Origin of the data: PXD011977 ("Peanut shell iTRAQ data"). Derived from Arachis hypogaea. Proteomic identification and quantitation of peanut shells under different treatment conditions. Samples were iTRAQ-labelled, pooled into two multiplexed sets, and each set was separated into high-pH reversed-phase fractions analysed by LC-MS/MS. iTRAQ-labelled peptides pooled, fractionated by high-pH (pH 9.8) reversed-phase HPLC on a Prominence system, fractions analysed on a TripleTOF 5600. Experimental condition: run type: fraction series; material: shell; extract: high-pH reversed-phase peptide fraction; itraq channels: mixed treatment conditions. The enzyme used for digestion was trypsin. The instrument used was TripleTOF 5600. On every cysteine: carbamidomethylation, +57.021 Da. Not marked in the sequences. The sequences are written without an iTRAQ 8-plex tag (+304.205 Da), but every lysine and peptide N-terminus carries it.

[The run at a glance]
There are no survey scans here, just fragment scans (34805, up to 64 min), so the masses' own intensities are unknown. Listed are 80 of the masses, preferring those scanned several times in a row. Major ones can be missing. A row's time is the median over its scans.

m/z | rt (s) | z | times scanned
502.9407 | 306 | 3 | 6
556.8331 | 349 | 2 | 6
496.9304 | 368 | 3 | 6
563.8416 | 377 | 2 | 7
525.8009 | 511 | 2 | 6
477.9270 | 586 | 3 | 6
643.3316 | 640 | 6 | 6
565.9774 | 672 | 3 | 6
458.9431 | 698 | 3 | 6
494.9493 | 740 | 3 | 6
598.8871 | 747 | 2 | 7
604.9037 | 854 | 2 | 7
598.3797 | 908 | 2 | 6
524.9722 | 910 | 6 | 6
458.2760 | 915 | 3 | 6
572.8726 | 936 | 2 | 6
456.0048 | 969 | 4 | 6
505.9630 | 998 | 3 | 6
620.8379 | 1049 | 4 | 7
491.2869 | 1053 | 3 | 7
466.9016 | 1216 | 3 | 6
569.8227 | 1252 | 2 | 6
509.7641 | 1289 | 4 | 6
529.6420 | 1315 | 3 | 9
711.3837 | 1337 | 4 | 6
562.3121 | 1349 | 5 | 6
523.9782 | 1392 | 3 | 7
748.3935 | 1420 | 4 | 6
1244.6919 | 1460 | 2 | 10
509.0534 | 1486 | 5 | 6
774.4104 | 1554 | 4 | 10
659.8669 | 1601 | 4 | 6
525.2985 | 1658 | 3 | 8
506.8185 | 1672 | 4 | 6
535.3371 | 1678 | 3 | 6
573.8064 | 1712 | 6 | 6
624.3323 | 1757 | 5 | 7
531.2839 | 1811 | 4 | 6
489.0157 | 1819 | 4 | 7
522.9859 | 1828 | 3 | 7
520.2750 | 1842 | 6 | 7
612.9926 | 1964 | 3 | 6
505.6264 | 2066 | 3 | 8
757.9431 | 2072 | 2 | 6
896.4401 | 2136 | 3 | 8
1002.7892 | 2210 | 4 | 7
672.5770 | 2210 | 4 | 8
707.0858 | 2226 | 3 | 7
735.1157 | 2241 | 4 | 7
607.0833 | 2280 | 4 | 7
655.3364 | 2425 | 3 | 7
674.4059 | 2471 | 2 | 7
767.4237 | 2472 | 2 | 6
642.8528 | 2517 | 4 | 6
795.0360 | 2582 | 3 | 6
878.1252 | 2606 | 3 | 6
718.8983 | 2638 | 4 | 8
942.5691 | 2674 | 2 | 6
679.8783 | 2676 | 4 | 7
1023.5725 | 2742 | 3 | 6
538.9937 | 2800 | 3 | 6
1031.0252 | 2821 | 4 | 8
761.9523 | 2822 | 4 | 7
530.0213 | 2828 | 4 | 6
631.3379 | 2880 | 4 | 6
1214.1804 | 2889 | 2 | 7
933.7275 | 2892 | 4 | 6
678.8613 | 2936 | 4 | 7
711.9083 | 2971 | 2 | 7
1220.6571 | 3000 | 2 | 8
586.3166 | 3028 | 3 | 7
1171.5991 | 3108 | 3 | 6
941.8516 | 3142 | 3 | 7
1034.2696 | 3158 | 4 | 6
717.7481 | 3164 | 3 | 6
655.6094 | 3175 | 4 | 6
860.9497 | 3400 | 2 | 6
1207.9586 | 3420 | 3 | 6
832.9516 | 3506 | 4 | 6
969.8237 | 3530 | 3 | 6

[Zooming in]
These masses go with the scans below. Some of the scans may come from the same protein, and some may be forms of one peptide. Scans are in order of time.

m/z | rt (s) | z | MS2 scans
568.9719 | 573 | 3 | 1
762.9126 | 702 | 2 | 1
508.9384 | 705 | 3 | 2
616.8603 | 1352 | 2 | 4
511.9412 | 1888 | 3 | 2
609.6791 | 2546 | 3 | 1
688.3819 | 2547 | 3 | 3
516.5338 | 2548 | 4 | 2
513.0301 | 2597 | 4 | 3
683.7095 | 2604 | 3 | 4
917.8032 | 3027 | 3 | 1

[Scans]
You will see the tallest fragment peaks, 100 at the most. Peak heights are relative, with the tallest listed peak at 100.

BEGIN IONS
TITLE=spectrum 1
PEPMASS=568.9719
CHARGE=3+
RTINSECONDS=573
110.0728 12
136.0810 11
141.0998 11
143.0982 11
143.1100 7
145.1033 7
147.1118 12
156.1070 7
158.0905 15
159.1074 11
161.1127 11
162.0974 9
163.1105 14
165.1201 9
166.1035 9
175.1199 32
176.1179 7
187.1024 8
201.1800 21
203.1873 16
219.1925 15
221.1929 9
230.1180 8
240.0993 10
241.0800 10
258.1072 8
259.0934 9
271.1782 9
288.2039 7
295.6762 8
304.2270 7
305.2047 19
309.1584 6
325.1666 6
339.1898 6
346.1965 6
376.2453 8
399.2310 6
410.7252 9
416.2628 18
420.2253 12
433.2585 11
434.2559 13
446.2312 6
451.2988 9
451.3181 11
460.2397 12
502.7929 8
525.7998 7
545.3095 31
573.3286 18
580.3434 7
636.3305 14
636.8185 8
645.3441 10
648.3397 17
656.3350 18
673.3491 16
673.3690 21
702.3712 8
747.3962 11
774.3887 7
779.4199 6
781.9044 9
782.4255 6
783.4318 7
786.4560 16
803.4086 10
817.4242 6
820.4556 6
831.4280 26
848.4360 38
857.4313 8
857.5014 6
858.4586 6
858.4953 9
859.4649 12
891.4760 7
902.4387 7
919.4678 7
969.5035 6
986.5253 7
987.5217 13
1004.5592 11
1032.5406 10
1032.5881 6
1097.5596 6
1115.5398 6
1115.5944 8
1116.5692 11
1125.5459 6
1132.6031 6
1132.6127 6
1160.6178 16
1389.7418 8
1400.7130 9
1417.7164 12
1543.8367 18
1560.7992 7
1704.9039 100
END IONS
Possible identities:
- EREEALQEQLR	secure
Interpreted peaks:
158.0905,y1-NH3
175.1199,y1
271.1782,y2-NH3
288.2039,y2
295.6762,b2^2
399.2310,y3-NH3
416.2628,y3
434.2559,b1
460.2397,b5^2
545.3095,y4
573.3286,b2-NH3
636.3305,y10^2
636.8185,b8-NH3^2
645.3441,b8^2
656.3350,y5-NH3
673.3690,y5
702.3712,b3-NH3
786.4560,y6
831.4280,b4-NH3
848.4360,b4
902.4387,b5-NH3
919.4678,b5
969.5035,y8-NH3
986.5253,y8
1097.5596,y9-H2O
1160.6178,b7
1400.7130,b9-NH3
1417.7164,b9

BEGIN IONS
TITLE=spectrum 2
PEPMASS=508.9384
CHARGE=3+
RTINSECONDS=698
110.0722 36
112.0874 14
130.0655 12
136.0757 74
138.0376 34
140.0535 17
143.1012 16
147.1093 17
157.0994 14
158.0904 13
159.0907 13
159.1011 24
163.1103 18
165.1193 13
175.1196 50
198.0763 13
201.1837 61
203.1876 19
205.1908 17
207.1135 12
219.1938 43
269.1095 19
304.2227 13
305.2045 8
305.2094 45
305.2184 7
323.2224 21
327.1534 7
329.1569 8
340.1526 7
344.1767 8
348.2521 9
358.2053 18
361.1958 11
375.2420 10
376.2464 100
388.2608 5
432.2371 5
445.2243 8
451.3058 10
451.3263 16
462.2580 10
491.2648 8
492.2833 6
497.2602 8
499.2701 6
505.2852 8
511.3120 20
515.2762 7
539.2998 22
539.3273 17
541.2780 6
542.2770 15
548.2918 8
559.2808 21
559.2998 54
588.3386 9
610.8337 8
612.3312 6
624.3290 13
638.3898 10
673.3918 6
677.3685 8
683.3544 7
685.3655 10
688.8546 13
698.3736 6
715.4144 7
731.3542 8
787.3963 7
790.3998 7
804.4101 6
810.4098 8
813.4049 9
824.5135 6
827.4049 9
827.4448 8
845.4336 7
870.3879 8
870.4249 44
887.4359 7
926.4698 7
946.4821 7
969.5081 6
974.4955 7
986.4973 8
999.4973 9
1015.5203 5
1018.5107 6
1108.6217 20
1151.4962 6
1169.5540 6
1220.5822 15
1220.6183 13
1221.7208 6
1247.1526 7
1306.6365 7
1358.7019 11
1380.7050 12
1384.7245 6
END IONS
Possible identities:
- AYVGDRPTWR	probable
Interpreted peaks:
112.0874,imm. R-NH3
136.0757,imm. Y
158.0904,y1-NH3
159.0907,imm. W
175.1196,y1
305.2094,tag ion
329.1569,internal GDR
344.1767,y2-NH3
348.2521,a1
358.2053,y5^2
361.1958,y2
376.2464,b1
445.2243,y3-NH3
511.3120,a2
541.2780,y4-H2O
542.2770,y4-NH3
559.2998,y4
638.3898,b3
698.3736,y5-NH3
813.4049,y6-NH3
870.4249,y7-NH3
887.4359,y7
969.5081,y8-NH3
986.4973,y8

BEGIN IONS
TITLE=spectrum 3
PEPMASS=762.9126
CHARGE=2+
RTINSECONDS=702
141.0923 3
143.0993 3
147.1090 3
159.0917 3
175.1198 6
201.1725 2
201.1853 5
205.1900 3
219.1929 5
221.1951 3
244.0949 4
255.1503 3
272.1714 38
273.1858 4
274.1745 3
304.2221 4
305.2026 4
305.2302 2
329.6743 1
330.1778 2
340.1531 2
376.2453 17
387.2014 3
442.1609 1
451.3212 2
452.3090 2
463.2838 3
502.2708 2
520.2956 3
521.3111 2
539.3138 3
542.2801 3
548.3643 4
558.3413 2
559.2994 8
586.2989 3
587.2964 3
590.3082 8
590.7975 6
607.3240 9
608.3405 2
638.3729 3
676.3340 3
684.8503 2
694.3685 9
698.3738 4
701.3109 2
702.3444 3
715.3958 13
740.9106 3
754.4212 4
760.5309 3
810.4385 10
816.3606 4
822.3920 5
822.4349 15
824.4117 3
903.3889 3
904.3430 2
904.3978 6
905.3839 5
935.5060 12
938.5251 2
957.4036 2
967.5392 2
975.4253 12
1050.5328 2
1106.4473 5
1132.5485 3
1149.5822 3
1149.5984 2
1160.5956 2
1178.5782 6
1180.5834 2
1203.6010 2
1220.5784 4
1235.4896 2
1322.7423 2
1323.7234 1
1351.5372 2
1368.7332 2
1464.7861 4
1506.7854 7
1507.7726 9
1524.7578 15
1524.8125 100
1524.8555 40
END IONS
Same neutral mass as scan 2, in a different charge state and at about the same time. Recurring here: that scan's b1, y1 and y4.
Possible identities:
- AYVGDRPTWR	favoured
Interpreted peaks:
159.0917,imm. W
175.1198,y1
376.2453,b1
521.3111,b2-H2O
539.3138,b2
542.2801,y4-NH3
559.2994,y4
638.3729,b3
698.3738,y5-NH3
715.3958,y5
810.4385,b5
1132.5485,y9-NH3
1149.5822,y9

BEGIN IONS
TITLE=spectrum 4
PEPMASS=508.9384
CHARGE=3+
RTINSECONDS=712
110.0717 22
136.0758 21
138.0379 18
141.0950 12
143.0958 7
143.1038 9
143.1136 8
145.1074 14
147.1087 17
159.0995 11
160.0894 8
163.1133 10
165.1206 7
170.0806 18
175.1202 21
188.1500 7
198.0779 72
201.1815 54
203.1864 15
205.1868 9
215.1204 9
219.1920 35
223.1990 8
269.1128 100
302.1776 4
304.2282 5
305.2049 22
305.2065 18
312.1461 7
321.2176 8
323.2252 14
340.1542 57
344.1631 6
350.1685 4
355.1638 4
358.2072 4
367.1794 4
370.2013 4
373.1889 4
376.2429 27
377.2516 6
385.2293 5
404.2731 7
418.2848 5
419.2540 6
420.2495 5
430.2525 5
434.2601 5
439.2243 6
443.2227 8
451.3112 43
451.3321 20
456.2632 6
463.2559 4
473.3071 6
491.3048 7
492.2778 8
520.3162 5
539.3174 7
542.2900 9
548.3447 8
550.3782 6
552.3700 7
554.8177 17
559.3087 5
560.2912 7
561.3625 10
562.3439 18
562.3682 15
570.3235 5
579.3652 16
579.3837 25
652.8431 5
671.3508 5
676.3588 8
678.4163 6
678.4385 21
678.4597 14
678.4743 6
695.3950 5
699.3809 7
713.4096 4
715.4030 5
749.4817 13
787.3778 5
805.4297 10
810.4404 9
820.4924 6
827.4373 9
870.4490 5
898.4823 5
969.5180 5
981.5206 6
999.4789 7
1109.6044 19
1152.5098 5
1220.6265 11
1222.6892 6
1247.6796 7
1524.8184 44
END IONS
Possible identities:
- AYVGDRPTWR	uncertain
Interpreted peaks:
136.0758,imm. Y
175.1202,y1
358.2072,y5^2
376.2429,b1
539.3174,b2
559.3087,y4
695.3950,b4
715.4030,y5
810.4404,b5

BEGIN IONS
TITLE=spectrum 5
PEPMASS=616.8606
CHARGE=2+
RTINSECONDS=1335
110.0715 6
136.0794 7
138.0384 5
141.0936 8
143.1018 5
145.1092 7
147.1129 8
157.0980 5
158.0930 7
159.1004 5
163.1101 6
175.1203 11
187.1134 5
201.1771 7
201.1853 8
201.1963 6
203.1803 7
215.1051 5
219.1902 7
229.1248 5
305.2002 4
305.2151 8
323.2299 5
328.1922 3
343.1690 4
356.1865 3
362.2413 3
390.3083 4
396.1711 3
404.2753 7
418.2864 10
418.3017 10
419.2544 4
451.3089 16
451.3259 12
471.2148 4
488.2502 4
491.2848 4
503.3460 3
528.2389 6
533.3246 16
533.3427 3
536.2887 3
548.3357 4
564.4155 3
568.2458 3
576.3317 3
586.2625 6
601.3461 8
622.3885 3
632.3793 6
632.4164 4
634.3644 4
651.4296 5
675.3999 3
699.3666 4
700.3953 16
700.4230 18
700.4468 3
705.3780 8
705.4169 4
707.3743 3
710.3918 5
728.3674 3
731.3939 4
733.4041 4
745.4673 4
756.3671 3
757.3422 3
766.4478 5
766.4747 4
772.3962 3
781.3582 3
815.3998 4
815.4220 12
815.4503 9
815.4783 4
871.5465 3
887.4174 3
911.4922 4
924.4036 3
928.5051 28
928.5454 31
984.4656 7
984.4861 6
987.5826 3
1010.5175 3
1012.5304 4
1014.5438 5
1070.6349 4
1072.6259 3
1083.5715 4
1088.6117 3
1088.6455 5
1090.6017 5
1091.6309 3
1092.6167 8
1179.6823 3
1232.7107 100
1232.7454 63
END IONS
Possible identities:
- IDVLQNAR	probable
Interpreted peaks:
158.0930,y1-NH3
175.1203,y1
305.2151,tag ion
343.1690,y3-NH3
390.3083,a1
418.3017,b1
488.2502,y4
533.3246,b2
601.3461,y5
700.4230,y6
745.4673,b4
815.4503,y7
987.5826,b6

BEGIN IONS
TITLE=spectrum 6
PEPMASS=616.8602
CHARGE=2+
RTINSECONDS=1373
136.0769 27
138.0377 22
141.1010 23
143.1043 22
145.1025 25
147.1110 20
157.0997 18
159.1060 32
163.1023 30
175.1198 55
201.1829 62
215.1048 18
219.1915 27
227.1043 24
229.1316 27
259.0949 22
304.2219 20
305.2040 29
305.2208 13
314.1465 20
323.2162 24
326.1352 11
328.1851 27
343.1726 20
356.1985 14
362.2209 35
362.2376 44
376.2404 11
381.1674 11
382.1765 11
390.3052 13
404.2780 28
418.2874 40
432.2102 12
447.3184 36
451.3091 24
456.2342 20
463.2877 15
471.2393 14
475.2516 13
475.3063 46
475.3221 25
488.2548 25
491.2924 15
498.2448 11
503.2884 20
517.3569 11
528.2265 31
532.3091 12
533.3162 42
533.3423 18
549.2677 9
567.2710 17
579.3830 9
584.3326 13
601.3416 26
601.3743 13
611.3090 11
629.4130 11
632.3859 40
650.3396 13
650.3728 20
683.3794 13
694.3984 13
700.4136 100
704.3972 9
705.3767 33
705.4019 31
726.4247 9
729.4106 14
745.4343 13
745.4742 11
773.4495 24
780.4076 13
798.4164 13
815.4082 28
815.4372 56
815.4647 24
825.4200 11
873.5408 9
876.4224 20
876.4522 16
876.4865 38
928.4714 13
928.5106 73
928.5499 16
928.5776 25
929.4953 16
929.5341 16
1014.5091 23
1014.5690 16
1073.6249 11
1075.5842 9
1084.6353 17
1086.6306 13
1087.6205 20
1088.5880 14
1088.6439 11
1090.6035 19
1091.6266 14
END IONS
The same precursor as scan 5. The peaks in common include scan 5's b2, b4, y1, y4, y5, y6 and y7.
Possible identities:
- IDVLQNAR	secure
Interpreted peaks:
175.1198,y1
229.1316,y2-NH3
314.1465,internal QNA
328.1851,internal DVL
343.1726,y3-NH3
390.3052,a1
471.2393,y4-NH3
488.2548,y4
533.3162,b2
601.3416,y5
632.3859,b3
683.3794,y6-NH3
700.4136,y6
745.4742,b4
798.4164,y7-NH3
815.4372,y7
873.5408,b5

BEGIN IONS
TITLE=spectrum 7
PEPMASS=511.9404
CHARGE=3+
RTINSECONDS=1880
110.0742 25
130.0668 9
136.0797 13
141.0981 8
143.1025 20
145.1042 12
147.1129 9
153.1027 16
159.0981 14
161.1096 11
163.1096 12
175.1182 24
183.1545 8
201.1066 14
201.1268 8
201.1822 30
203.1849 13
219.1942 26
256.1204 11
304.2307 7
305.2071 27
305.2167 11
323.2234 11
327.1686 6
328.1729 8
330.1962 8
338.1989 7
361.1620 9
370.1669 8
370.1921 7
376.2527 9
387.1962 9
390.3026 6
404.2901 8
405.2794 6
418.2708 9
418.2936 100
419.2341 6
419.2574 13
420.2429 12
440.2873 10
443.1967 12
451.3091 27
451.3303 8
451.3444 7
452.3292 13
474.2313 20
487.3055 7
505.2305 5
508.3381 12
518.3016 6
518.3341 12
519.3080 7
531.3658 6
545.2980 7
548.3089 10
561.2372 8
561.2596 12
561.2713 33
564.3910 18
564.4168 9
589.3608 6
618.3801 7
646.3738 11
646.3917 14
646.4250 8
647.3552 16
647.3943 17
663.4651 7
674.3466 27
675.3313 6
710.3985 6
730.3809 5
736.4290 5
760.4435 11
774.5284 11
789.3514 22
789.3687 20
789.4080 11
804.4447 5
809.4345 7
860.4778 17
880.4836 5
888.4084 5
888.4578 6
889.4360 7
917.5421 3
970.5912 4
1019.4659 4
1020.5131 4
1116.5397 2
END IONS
Possible identities:
- LPMVDLSSPDR	secure
Interpreted peaks:
175.1182,y1
370.1669,y3-NH3
387.1962,y3
390.3026,a1
418.2936,b1
443.1967,internal PMVD
474.2313,y4
561.2596,y5
646.3917,b3
674.3466,y6
789.3687,y7
860.4778,b5
888.4578,y8
1019.4659,y9
1116.5397,y10

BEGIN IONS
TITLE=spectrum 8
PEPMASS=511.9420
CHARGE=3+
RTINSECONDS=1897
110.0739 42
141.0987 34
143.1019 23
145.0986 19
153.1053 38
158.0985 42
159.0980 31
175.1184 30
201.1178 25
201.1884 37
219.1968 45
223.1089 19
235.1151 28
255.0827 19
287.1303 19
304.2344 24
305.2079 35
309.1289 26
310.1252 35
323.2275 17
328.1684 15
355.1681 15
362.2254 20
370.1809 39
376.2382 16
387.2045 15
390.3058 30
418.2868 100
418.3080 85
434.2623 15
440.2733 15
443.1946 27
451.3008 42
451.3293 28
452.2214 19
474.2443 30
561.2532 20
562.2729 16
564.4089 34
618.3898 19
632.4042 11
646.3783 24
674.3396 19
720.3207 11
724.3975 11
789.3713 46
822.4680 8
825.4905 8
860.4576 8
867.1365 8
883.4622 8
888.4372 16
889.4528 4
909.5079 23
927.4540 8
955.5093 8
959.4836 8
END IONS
Same precursor as scan 7 and at about the same time. The peaks in common include scan 7's b1, b3, y1, y3, y5, y6, y7 and y8.
Possible identities:
- LPMVDLSSPDR	secure
Interpreted peaks:
175.1184,y1
387.2045,y3
390.3058,a1
418.2868,b1
561.2532,y5
618.3898,a3
646.3783,b3
674.3396,y6
789.3713,y7
888.4372,y8

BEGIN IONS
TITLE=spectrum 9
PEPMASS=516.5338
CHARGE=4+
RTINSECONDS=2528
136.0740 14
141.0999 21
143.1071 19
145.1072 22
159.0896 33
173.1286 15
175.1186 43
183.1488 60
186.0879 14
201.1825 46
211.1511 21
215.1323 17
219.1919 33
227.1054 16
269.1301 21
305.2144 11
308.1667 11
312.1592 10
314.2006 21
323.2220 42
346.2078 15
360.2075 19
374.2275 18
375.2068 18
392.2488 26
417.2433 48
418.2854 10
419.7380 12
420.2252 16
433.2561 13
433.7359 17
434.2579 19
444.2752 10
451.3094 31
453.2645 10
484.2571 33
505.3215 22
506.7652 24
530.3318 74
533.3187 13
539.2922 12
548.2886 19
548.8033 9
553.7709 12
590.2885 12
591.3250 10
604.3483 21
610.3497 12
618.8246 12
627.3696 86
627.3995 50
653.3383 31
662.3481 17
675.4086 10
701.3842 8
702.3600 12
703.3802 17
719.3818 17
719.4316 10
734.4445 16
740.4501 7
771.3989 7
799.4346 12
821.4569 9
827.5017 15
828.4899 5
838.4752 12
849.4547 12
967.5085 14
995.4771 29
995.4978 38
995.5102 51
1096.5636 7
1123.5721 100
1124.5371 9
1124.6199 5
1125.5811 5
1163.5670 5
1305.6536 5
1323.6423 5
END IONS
Possible identities:
- REEFEQLSIPILER	secure
Interpreted peaks:
175.1186,y1
305.2144,tag ion
314.2006,y5^2
360.2075,b3^2
417.2433,y3
433.7359,b4^2
530.3318,y4
553.7709,b6-NH3^2
610.3497,y5-NH3
618.8246,b7^2
653.3383,b8-H2O^2
662.3481,b8^2
701.3842,b3-H2O
702.3600,b3-NH3
827.5017,y7
849.4547,b4-NH3
995.5102,b5
1123.5721,b6
1305.6536,b8-H2O

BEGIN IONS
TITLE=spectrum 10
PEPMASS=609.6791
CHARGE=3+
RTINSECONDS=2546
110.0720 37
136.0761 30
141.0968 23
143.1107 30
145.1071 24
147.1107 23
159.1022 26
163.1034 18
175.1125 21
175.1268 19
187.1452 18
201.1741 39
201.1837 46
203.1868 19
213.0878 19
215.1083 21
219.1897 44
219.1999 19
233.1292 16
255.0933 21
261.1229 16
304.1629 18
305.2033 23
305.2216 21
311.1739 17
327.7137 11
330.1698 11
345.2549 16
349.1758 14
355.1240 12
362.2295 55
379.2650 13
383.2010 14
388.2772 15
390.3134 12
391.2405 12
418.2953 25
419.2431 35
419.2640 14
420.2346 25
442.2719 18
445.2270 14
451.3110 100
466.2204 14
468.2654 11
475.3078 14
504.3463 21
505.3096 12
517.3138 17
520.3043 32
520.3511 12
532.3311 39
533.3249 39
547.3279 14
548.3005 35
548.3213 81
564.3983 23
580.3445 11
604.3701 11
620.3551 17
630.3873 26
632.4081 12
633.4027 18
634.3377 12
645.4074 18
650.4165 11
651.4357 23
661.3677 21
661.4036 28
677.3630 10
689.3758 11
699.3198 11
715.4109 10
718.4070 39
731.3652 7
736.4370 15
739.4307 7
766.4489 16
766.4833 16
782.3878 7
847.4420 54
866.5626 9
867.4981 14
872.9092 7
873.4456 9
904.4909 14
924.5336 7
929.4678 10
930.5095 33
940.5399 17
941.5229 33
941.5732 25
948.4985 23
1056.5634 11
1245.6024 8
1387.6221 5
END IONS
Possible identities:
- GWIGETIDSIK	secure
Interpreted peaks:
362.2295,b1
451.3110,y1
520.3043,a2
548.3213,b2
564.3983,y2
633.4027,a3
651.4357,y3
661.4036,b3
718.4070,b4
766.4489,y4
847.4420,b5
930.5095,b6-H2O
948.4985,b6

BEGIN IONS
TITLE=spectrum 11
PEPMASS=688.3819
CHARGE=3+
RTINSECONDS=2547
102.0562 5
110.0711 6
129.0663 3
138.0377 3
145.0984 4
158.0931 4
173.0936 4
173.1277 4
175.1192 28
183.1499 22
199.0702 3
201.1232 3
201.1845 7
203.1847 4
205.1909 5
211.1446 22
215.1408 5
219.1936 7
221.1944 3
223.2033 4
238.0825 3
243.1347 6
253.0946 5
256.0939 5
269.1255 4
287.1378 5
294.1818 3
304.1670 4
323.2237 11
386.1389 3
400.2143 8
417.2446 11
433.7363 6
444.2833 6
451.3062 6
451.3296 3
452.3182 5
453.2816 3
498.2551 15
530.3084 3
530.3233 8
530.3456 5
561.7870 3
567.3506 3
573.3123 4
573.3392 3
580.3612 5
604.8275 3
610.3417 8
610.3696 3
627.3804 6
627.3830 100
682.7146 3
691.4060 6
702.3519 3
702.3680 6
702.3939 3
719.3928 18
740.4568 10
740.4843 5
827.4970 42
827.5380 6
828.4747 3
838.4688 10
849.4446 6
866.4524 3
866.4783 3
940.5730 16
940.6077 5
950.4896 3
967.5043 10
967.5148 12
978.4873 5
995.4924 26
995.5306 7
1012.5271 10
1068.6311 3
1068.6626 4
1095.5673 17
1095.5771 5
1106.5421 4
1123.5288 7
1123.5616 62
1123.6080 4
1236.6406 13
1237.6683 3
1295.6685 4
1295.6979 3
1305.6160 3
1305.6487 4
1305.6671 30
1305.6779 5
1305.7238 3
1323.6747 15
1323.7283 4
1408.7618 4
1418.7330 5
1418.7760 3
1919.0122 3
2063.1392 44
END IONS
Same neutral mass as scan 9, in a different charge state and at about the same time. Recurring here: scan 9's b4^2, b5, b6, y1, y3, y4 and y7.
Possible identities:
- REEFEQLSIPILER	secure
Interpreted peaks:
158.0931,y1-NH3
173.1277,internal LS-CO
175.1192,y1
183.1499,internal IP-CO
201.1232,internal LS
211.1446,internal IP
287.1378,y2-NH3
304.1670,y2
400.2143,y3-NH3
417.2446,y3
433.7363,b4^2
498.2551,b5^2
530.3233,y4
573.3392,b2-NH3
610.3417,y5-NH3
627.3830,y5
682.7146,p-NH3^3
691.4060,a3
702.3680,b3-NH3
719.3928,b3
740.4568,y6
827.4970,y7
838.4688,a4
849.4446,b4-NH3
866.4783,b4
940.5730,y8
967.5043,a5
978.4873,b5-NH3
995.4924,b5
1068.6311,y9
1095.5673,a6
1106.5421,b6-NH3
1123.5616,b6
1236.6406,b7
1305.6779,b8-H2O
1323.6747,b8
1418.7760,b9-H2O
2063.1392,p

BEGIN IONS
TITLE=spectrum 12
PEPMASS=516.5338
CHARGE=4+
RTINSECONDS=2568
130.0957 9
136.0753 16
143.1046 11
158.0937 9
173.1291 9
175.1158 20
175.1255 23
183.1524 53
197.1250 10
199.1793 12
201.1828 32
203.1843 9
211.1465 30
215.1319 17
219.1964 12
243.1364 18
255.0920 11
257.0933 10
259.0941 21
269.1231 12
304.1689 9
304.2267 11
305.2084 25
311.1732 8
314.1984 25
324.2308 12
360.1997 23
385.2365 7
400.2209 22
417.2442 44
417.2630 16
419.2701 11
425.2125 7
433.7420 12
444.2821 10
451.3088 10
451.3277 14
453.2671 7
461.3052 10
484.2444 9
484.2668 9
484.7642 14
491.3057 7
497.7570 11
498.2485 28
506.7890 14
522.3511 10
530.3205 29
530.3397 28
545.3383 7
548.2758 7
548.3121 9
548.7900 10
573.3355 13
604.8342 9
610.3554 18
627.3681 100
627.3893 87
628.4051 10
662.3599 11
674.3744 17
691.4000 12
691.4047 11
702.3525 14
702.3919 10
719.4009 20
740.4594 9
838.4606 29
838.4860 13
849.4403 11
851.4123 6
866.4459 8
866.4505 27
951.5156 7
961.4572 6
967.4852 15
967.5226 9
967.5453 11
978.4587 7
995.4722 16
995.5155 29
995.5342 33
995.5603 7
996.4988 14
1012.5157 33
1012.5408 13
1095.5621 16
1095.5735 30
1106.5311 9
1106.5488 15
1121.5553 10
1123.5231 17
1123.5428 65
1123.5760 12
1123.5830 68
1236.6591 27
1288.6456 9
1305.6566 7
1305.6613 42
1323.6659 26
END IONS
The same precursor as scan 9. The peaks in common include that scan's b3^2, b4^2, b5, b6, y1, y3, y4 and y5^2.
Possible identities:
- REEFEQLSIPILER	secure
Interpreted peaks:
158.0937,y1-NH3
175.1158,y1
314.1984,y5^2
360.1997,b3^2
400.2209,y3-NH3
417.2442,y3
433.7420,b4^2
453.2671,internal PILE
461.3052,b1
530.3205,y4
573.3355,b2-NH3
610.3554,y5-NH3
627.3893,y5
691.4047,a3
719.4009,b3
740.4594,y6
849.4403,b4-NH3
866.4505,b4
995.5155,b5
1095.5735,a6
1106.5488,b6-NH3
1123.5760,b6
1236.6591,b7
1305.6613,b8-H2O
1323.6659,b8

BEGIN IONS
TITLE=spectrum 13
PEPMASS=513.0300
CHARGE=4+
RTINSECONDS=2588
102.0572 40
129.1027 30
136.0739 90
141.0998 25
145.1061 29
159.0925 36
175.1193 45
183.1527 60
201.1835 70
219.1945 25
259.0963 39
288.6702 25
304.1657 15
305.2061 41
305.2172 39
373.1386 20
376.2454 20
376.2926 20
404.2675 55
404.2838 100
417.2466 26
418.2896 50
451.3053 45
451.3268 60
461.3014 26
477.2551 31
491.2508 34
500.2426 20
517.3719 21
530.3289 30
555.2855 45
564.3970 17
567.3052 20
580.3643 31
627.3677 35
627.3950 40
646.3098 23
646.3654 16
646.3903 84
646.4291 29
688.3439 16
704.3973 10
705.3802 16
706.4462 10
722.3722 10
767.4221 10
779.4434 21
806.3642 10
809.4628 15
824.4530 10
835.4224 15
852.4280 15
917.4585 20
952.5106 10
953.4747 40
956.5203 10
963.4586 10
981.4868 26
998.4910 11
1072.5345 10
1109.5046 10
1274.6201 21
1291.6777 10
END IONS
Possible identities:
- RDEFEQLSLPILER	secure
Interpreted peaks:
175.1193,y1
288.6702,b2^2
304.1657,y2
417.2466,y3
491.2508,b5^2
530.3289,y4
555.2855,b6^2
688.3439,b3-NH3
705.3802,b3
835.4224,b4-NH3
981.4868,b5
1291.6777,b8-H2O

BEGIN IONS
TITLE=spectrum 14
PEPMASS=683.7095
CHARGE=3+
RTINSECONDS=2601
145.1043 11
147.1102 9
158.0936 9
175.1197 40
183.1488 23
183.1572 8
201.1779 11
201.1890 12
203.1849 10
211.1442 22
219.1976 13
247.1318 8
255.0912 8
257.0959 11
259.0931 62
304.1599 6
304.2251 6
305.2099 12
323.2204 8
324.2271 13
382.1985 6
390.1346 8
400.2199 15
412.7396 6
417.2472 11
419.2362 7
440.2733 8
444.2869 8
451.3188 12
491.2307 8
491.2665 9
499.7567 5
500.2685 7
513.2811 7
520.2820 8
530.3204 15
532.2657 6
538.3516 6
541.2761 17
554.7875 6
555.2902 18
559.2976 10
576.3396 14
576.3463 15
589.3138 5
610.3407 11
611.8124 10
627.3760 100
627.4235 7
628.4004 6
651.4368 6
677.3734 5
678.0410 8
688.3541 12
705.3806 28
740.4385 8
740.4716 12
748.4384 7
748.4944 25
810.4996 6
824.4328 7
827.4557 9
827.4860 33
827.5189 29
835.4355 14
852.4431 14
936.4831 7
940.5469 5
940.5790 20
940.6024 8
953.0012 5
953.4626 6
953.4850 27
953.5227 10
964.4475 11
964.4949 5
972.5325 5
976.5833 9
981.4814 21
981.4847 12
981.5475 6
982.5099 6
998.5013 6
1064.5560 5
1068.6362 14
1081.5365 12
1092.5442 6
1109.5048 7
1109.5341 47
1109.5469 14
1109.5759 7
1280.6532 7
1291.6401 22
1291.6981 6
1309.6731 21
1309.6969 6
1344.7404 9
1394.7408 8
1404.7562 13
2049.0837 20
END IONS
Same neutral mass as scan 13, at another charge and at about the same time. The peaks in common include scan 13's b3, b5, b6^2, y1, y2, y3 and y4.
Possible identities:
- RDEFEQLSLPILER	secure
Interpreted peaks:
158.0936,y1-NH3
175.1197,y1
304.1599,y2
305.2099,tag ion
324.2271,internal LPI
400.2199,y3-NH3
417.2472,y3
530.3204,y4
555.2902,b6^2
576.3396,b2
611.8124,b7^2
627.3760,y5
678.0410,p-NH3^3
688.3541,b3-NH3
705.3806,b3
740.4716,y6
827.4860,y7
835.4355,b4-NH3
852.4431,b4
940.5790,y8
981.4847,b5
1068.6362,y9
1092.5442,b6-NH3
1109.5469,b6
1291.6401,b8-H2O
1309.6731,b8
1344.7404,y11
1404.7562,b9-H2O

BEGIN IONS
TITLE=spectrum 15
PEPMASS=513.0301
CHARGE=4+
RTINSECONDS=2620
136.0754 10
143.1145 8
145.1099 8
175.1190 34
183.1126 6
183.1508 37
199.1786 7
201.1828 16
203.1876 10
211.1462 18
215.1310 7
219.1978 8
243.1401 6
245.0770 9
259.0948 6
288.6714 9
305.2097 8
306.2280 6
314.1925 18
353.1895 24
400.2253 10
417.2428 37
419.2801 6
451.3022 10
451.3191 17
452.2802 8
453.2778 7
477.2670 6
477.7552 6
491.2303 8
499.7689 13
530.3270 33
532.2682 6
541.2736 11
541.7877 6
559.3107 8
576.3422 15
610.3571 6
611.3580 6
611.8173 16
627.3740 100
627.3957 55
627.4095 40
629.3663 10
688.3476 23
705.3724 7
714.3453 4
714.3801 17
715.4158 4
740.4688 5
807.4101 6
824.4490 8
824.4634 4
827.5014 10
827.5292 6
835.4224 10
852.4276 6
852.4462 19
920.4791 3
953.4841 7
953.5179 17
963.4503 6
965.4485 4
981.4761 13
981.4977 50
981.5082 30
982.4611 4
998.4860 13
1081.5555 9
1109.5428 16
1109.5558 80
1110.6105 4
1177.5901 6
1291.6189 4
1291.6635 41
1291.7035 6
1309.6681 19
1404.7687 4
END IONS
Same precursor as scan 13. The peaks in common include scan 13's b2^2, b3, b5, y1, y3 and y4.
Possible identities:
- RDEFEQLSLPILER	secure
Interpreted peaks:
175.1190,y1
245.0770,internal DE
288.6714,b2^2
305.2097,tag ion
314.1925,y5^2
353.1895,b3^2
400.2253,y3-NH3
417.2428,y3
530.3270,y4
559.3107,b2-NH3
576.3422,b2
610.3571,y5-NH3
611.8173,b7^2
627.3740,y5
688.3476,b3-NH3
705.3724,b3
740.4688,y6
824.4490,a4
827.5014,y7
835.4224,b4-NH3
852.4462,b4
981.4977,b5
1081.5555,a6
1109.5558,b6
1291.6635,b8-H2O
1309.6681,b8
1404.7687,b9-H2O

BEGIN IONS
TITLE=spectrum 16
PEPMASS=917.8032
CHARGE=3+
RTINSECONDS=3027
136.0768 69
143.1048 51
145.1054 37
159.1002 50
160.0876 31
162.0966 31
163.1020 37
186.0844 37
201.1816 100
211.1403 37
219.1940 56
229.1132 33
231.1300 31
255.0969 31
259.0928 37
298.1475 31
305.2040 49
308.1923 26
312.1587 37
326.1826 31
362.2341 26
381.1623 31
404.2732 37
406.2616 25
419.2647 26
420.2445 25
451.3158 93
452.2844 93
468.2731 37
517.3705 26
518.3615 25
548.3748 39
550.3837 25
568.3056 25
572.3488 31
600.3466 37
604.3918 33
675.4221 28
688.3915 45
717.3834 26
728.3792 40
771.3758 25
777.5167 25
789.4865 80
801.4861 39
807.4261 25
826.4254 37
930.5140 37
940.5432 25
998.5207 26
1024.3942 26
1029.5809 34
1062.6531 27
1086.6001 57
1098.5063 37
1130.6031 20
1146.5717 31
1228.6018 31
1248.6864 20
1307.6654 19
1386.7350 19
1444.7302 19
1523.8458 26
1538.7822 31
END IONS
Possible identities:
- VLSANPEAPLNIECLMDEK	secure
Interpreted peaks:
404.2732,b1
451.3158,y1
517.3705,b2
604.3918,b3
675.4221,b4
789.4865,b5
826.4254,y4
998.5207,b7-NH3
1086.6001,b8
1228.6018,y7
1523.8458,b12

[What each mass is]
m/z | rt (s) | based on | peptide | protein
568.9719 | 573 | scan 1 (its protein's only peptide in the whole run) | EREEALQEQLR | Protein CASP (A0A444Z087) (rests on one peptide)
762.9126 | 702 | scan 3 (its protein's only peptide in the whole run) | AYVGDRPTWR (uncertain) | Thioredoxin-like protein Clot (A0A444Y1T0), if the peptide is right (rests on one peptide)
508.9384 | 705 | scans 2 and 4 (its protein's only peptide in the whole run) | AYVGDRPTWR | Thioredoxin-like protein Clot (A0A444Y1T0) (rests on one peptide)
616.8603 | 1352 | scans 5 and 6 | IDVLQNAR | Uncharacterized protein (A0A445CIH8)
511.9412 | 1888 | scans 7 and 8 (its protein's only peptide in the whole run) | LPMVDLSSPDR | Fe2OG dioxygenase domain-containing protein (A0A445ERT9) (rests on one peptide)
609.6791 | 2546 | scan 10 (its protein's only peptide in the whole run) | GWIGETIDSIK | Signal peptidase complex catalytic subunit SEC11 (A0A445EIL0) (rests on one peptide)
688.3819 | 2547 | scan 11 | REEFEQLSIPILER | Uncharacterized protein (A0A445CIH8)
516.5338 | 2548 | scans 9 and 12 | REEFEQLSIPILER | Uncharacterized protein (A0A445CIH8)
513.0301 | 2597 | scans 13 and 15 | RDEFEQLSLPILER | a variant or close relative of Uncharacterized protein (A0A445CIH8)
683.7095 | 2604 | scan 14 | RDEFEQLSLPILER | a variant or close relative of Uncharacterized protein (A0A445CIH8)
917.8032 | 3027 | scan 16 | VLSANPEAPLNIECLMDEK | Uncharacterized protein (A0A445CIH8)

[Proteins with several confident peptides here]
- Scans 5, 6, 9, 11, 12, 13, 14, 15 and 16: 4 peptides of Uncharacterized protein (Ahy_A07g037359, A0A445CIH8) or of its close relatives.